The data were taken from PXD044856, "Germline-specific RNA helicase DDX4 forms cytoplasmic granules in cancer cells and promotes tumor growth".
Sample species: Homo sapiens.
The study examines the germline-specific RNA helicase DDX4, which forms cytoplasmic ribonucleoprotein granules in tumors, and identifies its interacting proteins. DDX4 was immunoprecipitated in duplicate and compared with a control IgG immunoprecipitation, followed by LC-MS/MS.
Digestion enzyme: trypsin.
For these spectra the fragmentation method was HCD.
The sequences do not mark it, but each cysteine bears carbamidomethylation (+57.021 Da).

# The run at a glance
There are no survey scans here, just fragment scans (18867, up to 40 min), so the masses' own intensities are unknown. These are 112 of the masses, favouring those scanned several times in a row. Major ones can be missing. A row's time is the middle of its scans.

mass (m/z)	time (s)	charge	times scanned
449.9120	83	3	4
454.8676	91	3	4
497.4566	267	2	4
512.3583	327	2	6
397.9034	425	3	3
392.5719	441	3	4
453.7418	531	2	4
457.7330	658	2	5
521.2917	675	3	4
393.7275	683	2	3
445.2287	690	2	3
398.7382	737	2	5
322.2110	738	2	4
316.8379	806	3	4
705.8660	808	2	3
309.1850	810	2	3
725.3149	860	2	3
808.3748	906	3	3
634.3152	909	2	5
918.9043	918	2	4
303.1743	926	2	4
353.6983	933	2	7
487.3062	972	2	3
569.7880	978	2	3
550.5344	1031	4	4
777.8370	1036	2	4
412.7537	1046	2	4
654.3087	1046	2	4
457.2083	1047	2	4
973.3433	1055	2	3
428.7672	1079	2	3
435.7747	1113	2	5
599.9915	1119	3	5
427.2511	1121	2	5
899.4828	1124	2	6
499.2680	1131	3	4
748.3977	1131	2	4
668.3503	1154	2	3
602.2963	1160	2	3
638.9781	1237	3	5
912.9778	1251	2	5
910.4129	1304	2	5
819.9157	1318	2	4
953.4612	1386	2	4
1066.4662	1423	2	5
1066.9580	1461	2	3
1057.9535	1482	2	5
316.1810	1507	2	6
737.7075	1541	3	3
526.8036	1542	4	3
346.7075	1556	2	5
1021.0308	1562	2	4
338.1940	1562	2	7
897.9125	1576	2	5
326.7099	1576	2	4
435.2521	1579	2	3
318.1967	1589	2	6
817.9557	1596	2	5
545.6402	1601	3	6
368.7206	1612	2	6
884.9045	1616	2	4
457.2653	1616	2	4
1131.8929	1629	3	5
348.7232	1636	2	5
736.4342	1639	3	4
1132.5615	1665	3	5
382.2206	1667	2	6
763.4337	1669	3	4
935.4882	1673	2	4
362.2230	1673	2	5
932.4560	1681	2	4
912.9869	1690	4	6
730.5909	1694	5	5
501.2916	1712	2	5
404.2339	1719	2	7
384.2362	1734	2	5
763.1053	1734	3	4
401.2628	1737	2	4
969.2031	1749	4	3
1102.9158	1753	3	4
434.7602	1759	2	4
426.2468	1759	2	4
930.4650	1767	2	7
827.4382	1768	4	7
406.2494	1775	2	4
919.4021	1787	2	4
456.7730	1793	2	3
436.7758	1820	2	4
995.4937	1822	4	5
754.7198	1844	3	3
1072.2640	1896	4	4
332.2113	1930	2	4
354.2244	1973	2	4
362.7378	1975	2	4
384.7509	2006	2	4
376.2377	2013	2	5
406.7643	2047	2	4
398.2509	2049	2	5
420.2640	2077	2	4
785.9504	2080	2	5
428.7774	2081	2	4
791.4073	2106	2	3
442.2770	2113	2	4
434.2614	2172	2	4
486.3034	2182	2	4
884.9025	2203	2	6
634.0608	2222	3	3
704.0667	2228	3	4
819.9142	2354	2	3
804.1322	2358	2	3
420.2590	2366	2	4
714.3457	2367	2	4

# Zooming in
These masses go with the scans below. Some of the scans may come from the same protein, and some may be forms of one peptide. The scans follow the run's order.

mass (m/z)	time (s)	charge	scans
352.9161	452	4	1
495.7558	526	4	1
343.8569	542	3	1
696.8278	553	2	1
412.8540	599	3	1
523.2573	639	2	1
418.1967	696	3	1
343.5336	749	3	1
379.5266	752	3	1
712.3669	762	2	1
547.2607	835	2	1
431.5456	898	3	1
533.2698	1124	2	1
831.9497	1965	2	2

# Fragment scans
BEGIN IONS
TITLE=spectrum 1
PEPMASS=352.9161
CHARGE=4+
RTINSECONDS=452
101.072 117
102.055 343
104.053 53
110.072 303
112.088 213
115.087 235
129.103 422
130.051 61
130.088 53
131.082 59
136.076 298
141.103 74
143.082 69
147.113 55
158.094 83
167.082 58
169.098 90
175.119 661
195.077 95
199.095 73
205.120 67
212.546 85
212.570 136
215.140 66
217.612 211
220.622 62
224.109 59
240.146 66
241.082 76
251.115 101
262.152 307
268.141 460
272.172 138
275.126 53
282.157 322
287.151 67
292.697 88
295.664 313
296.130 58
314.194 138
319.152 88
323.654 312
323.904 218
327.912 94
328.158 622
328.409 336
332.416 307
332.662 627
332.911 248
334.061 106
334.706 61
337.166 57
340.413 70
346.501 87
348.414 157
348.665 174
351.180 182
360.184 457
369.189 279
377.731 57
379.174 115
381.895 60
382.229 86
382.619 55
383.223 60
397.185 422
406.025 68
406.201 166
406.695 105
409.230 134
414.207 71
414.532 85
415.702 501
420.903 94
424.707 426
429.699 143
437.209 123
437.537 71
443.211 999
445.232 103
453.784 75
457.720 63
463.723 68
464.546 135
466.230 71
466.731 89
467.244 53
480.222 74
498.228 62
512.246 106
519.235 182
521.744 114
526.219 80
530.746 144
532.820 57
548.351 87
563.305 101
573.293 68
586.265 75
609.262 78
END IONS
Proposed peptides:
#1 QREM[Oxidation]EEQMRR: almost certain
From: Splicing factor, proline- and glutamine-rich (SFPQ, P23246)
Peaks accounted for:
a1 101.072
imm(E) 102.055
imm(M) 104.053
imm(R-NH3) 112.088
y1-NH3 158.094
y1 175.119
b3-NH3++ 199.095
b2-NH3 268.141
y4-NH3++ 287.151
y4++ 295.664
y2-NH3 314.194
parent-H2O++++ 348.414
parent-NH3++++ 348.665
y5-H2O++ 351.180
y5++ 360.184
b3-NH3 397.185
b3 414.207
y6-H2O++ 415.702
y6++ 424.707
y3-NH3 445.232
y7++ 498.228
y4-NH3 573.293
b9-NH3++ 609.262

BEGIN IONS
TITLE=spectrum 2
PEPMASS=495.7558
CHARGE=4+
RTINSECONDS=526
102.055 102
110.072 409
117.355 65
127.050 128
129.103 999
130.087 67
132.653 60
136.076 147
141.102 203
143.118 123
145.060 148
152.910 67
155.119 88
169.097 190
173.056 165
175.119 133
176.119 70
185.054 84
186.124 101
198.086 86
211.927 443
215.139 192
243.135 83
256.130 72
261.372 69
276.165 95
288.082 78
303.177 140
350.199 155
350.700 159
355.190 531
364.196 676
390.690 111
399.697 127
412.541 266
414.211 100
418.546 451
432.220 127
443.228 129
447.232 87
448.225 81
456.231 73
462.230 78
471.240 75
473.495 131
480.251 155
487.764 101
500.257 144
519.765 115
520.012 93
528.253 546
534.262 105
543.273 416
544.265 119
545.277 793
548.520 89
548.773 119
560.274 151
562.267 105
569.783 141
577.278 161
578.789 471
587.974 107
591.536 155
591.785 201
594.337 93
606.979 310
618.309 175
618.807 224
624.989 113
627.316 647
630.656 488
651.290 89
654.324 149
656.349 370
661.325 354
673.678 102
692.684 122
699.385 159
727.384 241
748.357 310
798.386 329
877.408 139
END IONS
Proposed peptides:
#1 RQEGGKAPASSLHTQEAGR: almost certain
From: Supervillin (SVIL, O95425)
Peaks accounted for:
imm(E) 102.055
imm(H) 110.072
internal-AP-CO 141.102
internal-AP 169.097
y1 175.119
internal-GK 186.124
b7+++ 243.135
internal-PAS 256.130
y3 303.177
b7-H2O++ 355.190
b7++ 364.196
y7-H2O++ 390.690
y7++ 399.697
b3 414.211
y12+++ 418.546
y4 432.220
y8-H2O++ 447.232
a5 500.257
b5 528.253
y10-H2O++ 534.262
y10++ 543.273
y5 560.274
y11-H2O++ 569.783
y11++ 578.789
y12-H2O++ 618.309
y12-NH3++ 618.807
y12++ 627.316
y13-NH3++ 654.324
b6 656.349
y6 661.325
b7 727.384
y7 798.386

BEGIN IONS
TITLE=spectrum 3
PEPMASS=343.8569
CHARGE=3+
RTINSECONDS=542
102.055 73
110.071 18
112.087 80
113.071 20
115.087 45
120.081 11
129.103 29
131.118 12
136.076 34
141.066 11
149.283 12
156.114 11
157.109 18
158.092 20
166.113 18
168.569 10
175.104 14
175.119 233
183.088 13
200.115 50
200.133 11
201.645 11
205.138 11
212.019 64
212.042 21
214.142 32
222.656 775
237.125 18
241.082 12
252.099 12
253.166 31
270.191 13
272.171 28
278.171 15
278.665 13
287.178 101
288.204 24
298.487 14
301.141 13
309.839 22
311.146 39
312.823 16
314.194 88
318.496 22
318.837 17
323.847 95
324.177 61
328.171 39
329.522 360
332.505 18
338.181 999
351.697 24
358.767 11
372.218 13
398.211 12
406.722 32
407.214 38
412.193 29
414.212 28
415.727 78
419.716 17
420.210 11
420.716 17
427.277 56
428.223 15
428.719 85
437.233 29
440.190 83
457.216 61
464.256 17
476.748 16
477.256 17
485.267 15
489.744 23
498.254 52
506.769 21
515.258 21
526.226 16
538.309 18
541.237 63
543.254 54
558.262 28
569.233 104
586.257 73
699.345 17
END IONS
Proposed peptides:
#1 [Carbamyl]-RQEELRR: highly likely
From: Splicing factor, proline- and glutamine-rich (SFPQ, P23246) (or a close relative)
Peaks accounted for:
imm(E) 102.055
imm(R-NH3) 112.087
y1-H2O 157.109
y1-NH3 158.092
y2++ 166.113
y1 175.119
b1 200.115
y3-NH3++ 214.142
y3++ 222.656
internal-LR 270.191
y4-H2O++ 278.171
y4-NH3++ 278.665
y4++ 287.178
b2-NH3 311.146
y2-NH3 314.194
b2 328.171
parent-NH3+++ 338.181
y5++ 351.697
y6-H2O++ 406.722
y6-NH3++ 407.214
y6++ 415.727
b6-NH3++ 419.716
y3-NH3 427.277
b6++ 428.223
b3-NH3 440.190
b3 457.216
a4 558.262
b4-NH3 569.233
b4 586.257
b5 699.345

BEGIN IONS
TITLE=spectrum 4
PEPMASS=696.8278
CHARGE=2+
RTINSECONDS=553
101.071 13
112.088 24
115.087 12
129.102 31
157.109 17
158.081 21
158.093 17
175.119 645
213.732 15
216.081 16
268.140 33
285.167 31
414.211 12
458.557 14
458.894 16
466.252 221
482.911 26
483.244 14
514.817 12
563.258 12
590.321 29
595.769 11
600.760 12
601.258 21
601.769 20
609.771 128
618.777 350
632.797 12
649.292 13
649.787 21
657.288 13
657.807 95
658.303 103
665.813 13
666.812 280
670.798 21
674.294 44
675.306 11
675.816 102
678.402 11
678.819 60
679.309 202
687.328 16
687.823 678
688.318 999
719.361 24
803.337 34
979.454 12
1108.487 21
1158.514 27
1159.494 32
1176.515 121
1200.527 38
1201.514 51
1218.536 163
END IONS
Proposed peptides:
#1 QREMEEQMRR: almost certain
From: Splicing factor, proline- and glutamine-rich (SFPQ, P23246)
Peaks accounted for:
a1 101.071
imm(R-NH3) 112.088
y1-H2O 157.109
y1-NH3 158.093
y1 175.119
b2-NH3 268.140
b2 285.167
b3 414.211
y4 590.321
b9-NH3++ 601.258
b9++ 609.771
y9++ 632.797
b5 674.294
parent-H2O++ 687.823
parent-NH3++ 688.318
y5 719.361
b6 803.337
y7 979.454
y8 1108.487
b9-H2O 1200.527
b9-NH3 1201.514
b9 1218.536

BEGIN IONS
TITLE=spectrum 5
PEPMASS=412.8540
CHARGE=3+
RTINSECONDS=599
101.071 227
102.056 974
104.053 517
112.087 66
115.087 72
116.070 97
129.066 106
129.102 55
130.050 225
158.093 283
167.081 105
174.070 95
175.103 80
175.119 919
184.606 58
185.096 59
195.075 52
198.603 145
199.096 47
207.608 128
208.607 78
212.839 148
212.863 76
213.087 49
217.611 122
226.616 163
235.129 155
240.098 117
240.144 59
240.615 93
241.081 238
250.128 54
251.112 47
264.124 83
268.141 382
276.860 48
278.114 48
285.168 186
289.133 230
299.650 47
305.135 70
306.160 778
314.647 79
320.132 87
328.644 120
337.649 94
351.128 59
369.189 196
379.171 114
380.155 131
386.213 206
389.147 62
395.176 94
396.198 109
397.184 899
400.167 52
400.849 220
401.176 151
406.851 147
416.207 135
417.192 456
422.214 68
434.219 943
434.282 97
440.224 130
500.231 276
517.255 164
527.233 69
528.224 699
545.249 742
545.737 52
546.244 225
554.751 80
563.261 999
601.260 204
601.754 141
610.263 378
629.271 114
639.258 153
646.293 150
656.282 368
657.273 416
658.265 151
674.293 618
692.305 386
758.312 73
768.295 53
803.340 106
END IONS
Relative to scan 4, the neutral mass is about 156.10 Da lighter. Recurring here: scan 4's b2, b5, b6 and y1. Moved by the same mass, divided by the ion's charge: scan 4's y4 to 434.219 (y3 here), y5 to 563.261 (y4 here), y9++ to 554.751 (y8++ here).
Proposed peptides:
#1 QREMEEQMR: almost certain
From: Splicing factor, proline- and glutamine-rich (SFPQ, P23246)
Peaks accounted for:
a1 101.071
imm(E) 102.056
imm(M) 104.053
imm(R-NH3) 112.087
y1-NH3 158.093
y1 175.119
b3-H2O++ 198.603
b3-NH3++ 199.096
b3++ 207.608
y3++ 217.611
b4-H2O++ 264.124
b2-NH3 268.141
b2 285.168
y2-NH3 289.133
y2 306.160
b5-H2O++ 328.644
b5++ 337.649
a3 386.213
internal-EQM 389.147
b3-H2O 396.198
b3-NH3 397.184
parent-H2O+++ 406.851
y3-H2O 416.207
y3-NH3 417.192
y3 434.219
a4 517.255
b4-NH3 528.224
b4 545.249
y8-H2O++ 545.737
y8++ 554.751
y4 563.261
b5-H2O 656.282
b5-NH3 657.273
b5 674.293
y5 692.305
b6 803.340

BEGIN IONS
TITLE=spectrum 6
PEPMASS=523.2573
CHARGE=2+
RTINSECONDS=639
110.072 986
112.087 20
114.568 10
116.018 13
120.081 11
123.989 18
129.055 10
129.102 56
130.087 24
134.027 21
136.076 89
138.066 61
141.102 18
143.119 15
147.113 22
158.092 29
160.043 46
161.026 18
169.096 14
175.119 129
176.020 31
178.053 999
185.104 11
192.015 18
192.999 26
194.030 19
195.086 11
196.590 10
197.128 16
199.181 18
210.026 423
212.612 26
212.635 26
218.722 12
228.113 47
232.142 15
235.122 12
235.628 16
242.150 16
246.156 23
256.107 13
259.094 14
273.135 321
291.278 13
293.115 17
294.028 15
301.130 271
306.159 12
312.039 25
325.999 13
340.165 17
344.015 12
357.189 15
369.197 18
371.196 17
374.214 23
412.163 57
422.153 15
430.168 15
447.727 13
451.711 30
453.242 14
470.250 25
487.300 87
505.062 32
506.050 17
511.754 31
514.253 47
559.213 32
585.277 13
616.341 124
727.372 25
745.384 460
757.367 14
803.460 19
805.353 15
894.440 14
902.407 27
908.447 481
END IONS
Proposed peptides:
#1 HYEELQAR: almost certain
From: Spectrin beta chain, non-erythrocytic 2 (SPTBN2, O15020)
Peaks accounted for:
imm(H) 110.072
imm(R-NH3) 112.087
imm(Y) 136.076
y1-NH3 158.092
y1 175.119
internal-LQ 242.150
y2 246.156
internal-EE 259.094
a2 273.135
internal-YE 293.115
b2 301.130
y3-NH3 357.189
y3 374.214
b3-H2O 412.163
internal-YEE 422.153
b3 430.168
y4 487.300
parent-H2O++ 514.253
b4 559.213
y5 616.341
y6-H2O 727.372
y6 745.384
y7 908.447

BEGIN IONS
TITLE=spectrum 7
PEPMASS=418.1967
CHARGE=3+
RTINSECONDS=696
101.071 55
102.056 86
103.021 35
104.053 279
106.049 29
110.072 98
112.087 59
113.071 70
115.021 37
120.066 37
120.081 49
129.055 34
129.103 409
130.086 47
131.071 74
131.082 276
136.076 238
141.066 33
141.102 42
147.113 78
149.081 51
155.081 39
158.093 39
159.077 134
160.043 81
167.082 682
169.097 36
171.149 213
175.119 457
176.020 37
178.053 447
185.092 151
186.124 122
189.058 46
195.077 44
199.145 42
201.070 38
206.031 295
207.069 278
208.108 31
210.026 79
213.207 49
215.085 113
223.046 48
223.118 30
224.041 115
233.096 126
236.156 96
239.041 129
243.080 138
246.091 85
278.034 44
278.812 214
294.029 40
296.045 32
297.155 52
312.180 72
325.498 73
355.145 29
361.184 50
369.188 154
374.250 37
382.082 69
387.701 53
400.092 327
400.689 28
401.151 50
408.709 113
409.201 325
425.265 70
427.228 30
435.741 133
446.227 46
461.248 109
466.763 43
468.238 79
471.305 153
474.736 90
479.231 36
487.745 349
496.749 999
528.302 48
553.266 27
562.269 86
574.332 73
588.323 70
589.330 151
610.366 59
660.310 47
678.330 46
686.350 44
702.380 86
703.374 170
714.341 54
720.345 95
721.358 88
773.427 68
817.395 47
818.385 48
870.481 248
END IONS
Proposed peptides:
#1 EMGTPGYRGER: almost certain
From: Ribosomal protein uL30-like (RPL7L1, Q6DKI1)
Peaks accounted for:
a1 102.056
imm(M) 104.053
imm(R-NH3) 112.087
imm(Y) 136.076
y1-NH3 158.093
y1 175.119
a2 233.096
b2-H2O 243.080
y3 361.184
y6++ 369.188
b4-H2O 401.151
y7-H2O++ 408.709
y7-NH3++ 409.201
y8++ 468.238
y9-H2O++ 487.745
y9++ 496.749
y10-H2O++ 553.266
y10++ 562.269
internal-PGYRGE 660.310
y6-NH3 720.345
y7-NH3 817.395

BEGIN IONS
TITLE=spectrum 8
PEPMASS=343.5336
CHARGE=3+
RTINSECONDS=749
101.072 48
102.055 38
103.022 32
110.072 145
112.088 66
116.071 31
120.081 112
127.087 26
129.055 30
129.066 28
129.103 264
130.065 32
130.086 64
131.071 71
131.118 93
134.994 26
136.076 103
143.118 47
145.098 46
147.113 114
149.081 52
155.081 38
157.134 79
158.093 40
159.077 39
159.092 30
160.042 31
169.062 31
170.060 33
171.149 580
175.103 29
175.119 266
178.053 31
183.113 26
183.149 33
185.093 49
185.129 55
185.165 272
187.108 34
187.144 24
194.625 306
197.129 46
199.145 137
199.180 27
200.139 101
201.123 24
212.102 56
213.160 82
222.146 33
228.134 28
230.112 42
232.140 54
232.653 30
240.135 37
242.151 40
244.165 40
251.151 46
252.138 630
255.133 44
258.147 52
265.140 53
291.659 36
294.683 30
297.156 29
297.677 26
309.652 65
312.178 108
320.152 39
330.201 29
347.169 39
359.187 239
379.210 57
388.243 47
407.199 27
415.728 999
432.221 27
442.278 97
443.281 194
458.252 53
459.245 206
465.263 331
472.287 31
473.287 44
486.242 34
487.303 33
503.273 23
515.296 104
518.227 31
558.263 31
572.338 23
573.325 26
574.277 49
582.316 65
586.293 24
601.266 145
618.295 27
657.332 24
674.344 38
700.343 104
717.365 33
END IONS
Proposed peptides:
#1 VVIVDDRGR: almost certain
From: Splicing factor, proline- and glutamine-rich (SFPQ, P23246) (or a close relative)
Peaks accounted for:
imm(R-NH3) 112.088
y1-NH3 158.093
a2 171.149
y1 175.119
internal-VI-CO 185.165
y3++ 194.625
b2 199.145
internal-VI 213.160
y2 232.140
y4++ 252.138
y5++ 309.652
y6++ 359.187
y3 388.243
y7++ 415.728
y8++ 465.263
y4-NH3 486.242
y4 503.273
y5-NH3 601.266
y5 618.295
y6-NH3 700.343
y6 717.365

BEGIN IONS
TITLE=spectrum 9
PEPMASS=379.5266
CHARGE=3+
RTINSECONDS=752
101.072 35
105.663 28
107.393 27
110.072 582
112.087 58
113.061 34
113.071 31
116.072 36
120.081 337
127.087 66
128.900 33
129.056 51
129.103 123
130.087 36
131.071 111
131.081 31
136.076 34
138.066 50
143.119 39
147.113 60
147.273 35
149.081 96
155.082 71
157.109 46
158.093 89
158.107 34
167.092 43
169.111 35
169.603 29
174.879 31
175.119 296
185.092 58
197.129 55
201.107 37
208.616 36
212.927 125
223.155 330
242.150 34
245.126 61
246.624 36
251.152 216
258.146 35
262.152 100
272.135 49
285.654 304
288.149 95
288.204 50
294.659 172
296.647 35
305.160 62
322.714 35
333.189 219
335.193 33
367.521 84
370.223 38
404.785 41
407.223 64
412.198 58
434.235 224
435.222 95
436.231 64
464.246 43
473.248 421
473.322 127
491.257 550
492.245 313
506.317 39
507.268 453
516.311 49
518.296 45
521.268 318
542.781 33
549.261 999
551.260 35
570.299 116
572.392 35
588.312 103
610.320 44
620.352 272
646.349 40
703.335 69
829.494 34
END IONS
Proposed peptides: unidentified

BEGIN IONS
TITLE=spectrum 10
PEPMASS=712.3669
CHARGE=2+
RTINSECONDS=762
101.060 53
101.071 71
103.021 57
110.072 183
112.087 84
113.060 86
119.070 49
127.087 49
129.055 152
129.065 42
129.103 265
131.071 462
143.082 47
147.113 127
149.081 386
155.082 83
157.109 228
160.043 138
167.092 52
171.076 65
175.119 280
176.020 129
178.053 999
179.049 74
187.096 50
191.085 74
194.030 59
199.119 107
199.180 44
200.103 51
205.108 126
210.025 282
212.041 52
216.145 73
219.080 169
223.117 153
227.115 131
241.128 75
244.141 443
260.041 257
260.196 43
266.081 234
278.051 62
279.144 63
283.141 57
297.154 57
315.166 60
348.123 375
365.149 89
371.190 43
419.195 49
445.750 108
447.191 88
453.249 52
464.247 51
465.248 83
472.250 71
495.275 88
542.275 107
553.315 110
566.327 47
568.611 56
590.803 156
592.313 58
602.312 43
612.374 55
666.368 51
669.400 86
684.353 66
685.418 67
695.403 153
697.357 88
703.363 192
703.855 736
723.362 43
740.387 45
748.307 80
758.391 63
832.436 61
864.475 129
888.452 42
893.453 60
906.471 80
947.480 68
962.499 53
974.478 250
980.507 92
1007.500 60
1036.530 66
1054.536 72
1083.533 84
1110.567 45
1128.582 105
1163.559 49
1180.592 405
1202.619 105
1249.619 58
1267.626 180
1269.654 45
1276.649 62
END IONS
Proposed peptides:
#1 RSPPPGMGLNQNR: almost certain
From: Splicing factor, proline- and glutamine-rich (SFPQ, P23246)
Peaks accounted for:
imm(Q) 101.071
imm(R-NH3) 112.087
y1-H2O 157.109
y1 175.119
a2 216.145
b2-NH3 227.115
b2 244.141
y10++ 542.275
y11++ 590.803
b6 592.313
y6-NH3 684.353
parent-H2O++ 703.363
parent-NH3++ 703.855
b7 723.362
b9 893.453
b10 1007.500
y10 1083.533
y11-NH3 1163.559
y11 1180.592
b12 1249.619
y12 1267.626

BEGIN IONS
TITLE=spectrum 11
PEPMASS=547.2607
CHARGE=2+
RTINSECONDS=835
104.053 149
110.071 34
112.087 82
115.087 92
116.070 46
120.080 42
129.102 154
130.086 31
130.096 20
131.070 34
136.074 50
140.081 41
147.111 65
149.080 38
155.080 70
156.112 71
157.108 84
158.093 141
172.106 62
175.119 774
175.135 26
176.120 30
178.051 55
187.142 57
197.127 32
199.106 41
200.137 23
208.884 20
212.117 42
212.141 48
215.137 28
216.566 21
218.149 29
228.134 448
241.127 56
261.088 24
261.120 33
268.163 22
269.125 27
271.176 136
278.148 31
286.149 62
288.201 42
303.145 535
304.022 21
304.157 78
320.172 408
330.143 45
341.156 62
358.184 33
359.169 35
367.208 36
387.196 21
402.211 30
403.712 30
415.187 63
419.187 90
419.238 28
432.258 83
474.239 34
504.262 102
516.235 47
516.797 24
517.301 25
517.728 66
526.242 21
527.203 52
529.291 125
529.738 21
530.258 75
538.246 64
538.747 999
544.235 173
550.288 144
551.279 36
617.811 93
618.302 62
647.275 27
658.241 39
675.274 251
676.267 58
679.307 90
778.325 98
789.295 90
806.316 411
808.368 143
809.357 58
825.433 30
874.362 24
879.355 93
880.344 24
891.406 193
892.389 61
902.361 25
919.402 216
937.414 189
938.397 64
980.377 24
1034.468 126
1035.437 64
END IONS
Proposed peptides:
#1 REEEMMIR: almost certain
From: Splicing factor, proline- and glutamine-rich (SFPQ, P23246)
Peaks accounted for:
imm(M) 104.053
imm(R-NH3) 112.087
y1-H2O 157.108
y1-NH3 158.093
y1 175.119
y1 M+1 176.120
internal-EM 261.088
b2-NH3 269.125
y2-NH3 271.176
b2 286.149
y2 288.201
a3 387.196
y3-NH3 402.211
b3 415.187
y3 419.238
b4-NH3 527.203
parent-H2O++ 538.246
parent-NH3++ 538.747
b4 544.235
y4 550.288
b5-NH3 658.241
b5 675.274
a6 778.325
b6-NH3 789.295
b6 806.316
y6 808.368
a7 891.406
b7-NH3 902.361
b7 919.402
y7 937.414

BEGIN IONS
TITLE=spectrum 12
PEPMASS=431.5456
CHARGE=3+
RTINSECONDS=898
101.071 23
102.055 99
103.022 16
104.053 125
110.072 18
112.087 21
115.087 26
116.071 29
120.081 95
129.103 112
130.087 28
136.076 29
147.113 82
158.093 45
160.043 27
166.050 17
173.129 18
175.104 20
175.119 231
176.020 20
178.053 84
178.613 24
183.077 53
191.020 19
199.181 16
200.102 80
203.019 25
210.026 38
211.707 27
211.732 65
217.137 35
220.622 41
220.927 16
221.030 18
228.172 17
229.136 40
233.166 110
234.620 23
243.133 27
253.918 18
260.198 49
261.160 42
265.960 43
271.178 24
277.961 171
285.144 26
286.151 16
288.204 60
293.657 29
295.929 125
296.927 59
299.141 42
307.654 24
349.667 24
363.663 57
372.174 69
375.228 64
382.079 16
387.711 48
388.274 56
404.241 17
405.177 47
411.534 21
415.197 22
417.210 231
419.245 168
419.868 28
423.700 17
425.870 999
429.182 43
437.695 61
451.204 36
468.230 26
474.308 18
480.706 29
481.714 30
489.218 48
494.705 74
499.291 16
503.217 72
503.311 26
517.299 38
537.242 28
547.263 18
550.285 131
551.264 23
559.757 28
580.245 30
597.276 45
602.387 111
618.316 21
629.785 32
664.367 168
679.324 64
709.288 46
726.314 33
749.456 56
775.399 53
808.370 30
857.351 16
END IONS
Relative to scan 11, this peptide measures about 199.11 Da heavier. Shared peaks include that scan's y1, y2, y3, y4 and y6.
Proposed peptides:
#1 [Carbamyl]-RREEEMMIR: highly likely
From: Splicing factor, proline- and glutamine-rich (SFPQ, P23246)
Peaks accounted for:
imm(E) 102.055
imm(M) 104.053
imm(R-NH3) 112.087
y1-NH3 158.093
y1 175.119
b2++ 178.613
b3-NH3++ 234.620
b3++ 243.133
y2-NH3 271.178
internal-RE 286.151
y2 288.204
b4-NH3++ 299.141
b4++ 307.654
b5-NH3++ 363.663
b5++ 372.174
internal-REE 415.197
y3 419.245
parent-NH3+++ 425.870
b6-NH3++ 429.182
b6++ 437.695
b3-NH3 468.230
b7-NH3++ 494.705
b7++ 503.217
y8++ 547.263
y4 550.285
b8++ 559.757
b4-NH3 597.276
y5 679.324
b5-NH3 726.314
y6 808.370
b6-NH3 857.351

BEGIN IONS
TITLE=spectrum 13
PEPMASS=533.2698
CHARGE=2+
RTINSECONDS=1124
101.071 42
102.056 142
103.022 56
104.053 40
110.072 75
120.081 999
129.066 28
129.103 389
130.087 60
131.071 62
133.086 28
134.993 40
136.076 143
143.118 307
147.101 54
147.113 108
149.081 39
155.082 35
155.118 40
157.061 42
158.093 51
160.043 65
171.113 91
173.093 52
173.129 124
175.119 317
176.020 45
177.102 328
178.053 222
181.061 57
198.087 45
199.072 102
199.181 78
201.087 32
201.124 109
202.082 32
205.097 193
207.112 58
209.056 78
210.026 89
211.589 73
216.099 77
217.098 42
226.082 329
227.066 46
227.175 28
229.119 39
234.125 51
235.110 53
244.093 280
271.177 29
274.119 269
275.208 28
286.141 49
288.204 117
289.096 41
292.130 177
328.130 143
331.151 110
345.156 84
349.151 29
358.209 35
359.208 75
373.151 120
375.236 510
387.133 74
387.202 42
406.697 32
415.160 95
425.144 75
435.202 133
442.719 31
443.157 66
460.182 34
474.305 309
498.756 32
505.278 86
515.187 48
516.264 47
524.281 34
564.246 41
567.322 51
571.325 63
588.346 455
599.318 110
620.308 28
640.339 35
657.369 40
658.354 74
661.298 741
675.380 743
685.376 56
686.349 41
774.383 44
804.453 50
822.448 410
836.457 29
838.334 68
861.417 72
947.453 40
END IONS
Proposed peptides:
#1 ENFSNVSLR: almost certain
From: Supervillin (SVIL, O95425)
Peaks accounted for:
a1 102.056
imm(F) 120.081
y1-NH3 158.093
internal-SL-CO 173.129
y1 175.119
internal-SL 201.124
internal-SN 202.082
internal-FS-CO 207.112
a2 216.099
internal-FS-H2O 217.098
b2-H2O 226.082
b2-NH3 227.066
internal-FS 235.110
b2 244.093
y2-NH3 271.177
y2 288.204
internal-NFS 349.151
y3-NH3 358.209
b3-H2O 373.151
y3 375.236
b4-H2O 460.182
y4 474.305
y5-NH3 571.325
y5 588.346
y6-H2O 657.369
y6-NH3 658.354
y6 675.380
y7 822.448

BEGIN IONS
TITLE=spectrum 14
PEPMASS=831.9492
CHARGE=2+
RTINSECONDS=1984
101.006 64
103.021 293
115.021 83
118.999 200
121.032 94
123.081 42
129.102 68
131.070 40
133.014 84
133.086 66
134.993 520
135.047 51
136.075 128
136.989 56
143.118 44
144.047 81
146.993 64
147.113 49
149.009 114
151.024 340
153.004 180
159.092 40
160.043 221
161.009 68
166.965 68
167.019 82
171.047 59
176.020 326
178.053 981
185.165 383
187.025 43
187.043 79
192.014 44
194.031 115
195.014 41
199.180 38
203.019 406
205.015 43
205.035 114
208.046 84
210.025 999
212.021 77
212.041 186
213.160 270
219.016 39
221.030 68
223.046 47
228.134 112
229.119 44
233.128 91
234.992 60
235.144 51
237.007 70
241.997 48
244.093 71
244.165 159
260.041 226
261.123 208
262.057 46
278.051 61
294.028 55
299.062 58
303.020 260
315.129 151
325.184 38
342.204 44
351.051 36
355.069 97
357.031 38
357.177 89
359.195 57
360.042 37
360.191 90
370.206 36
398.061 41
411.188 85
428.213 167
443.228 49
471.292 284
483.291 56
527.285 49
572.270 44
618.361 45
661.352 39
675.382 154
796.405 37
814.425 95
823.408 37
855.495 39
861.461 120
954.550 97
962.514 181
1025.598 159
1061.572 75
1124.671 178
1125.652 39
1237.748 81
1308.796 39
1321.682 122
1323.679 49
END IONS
Proposed peptides:
#1 IVEPYVTWGFPNLK: almost certain
From: Ribosomal protein uL30-like (RPL7L1, Q6DKI1)
Peaks accounted for:
y1-H2O 129.102
imm(Y) 136.075
y1 147.113
imm(W) 159.092
a2 185.165
b2 213.160
b3 342.204
y4 471.292
y5 618.361
y11++ 661.352
y6 675.382
y7 861.461
y8 962.514
y9 1061.572
y11 1321.682

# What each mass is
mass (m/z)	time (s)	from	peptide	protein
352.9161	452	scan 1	QREM[Oxidation]EEQMRR	SFPQ
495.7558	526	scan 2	RQEGGKAPASSLHTQEAGR	SVIL
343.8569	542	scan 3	[Carbamyl]-RQEELRR	SFPQ (or a close relative)
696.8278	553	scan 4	QREMEEQMRR	SFPQ
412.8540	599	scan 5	QREMEEQMR	SFPQ
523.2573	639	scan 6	HYEELQAR	SPTBN2
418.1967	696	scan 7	EMGTPGYRGER	RPL7L1
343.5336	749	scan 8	VVIVDDRGR	SFPQ (or a close relative)
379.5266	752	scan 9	unknown	-
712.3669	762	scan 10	RSPPPGMGLNQNR	SFPQ
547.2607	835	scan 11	REEEMMIR	SFPQ
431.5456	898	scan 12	[Carbamyl]-RREEEMMIR	SFPQ
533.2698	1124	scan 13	ENFSNVSLR	SVIL
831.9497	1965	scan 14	IVEPYVTWGFPNLK	RPL7L1

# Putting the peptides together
- Scans 1, 3, 4, 5, 8, 10, 11 and 12: 7 peptides of Splicing factor, proline- and glutamine-rich (SFPQ, P23246). These scans cover residues 32-44, 401-409, 542-548 and 573-591 of its 707 residues. 2 of the peptides could also come from a close relative.
- Scans 2 and 13: 2 peptides of Supervillin (SVIL, O95425). These scans cover residues 1149-1167 and 1416-1424 of its 2214 residues.
- Scans 7 and 14: 2 peptides of Ribosomal protein uL30-like (RPL7L1, Q6DKI1). These scans cover residues 142-155 and 236-246 of its 255 residues.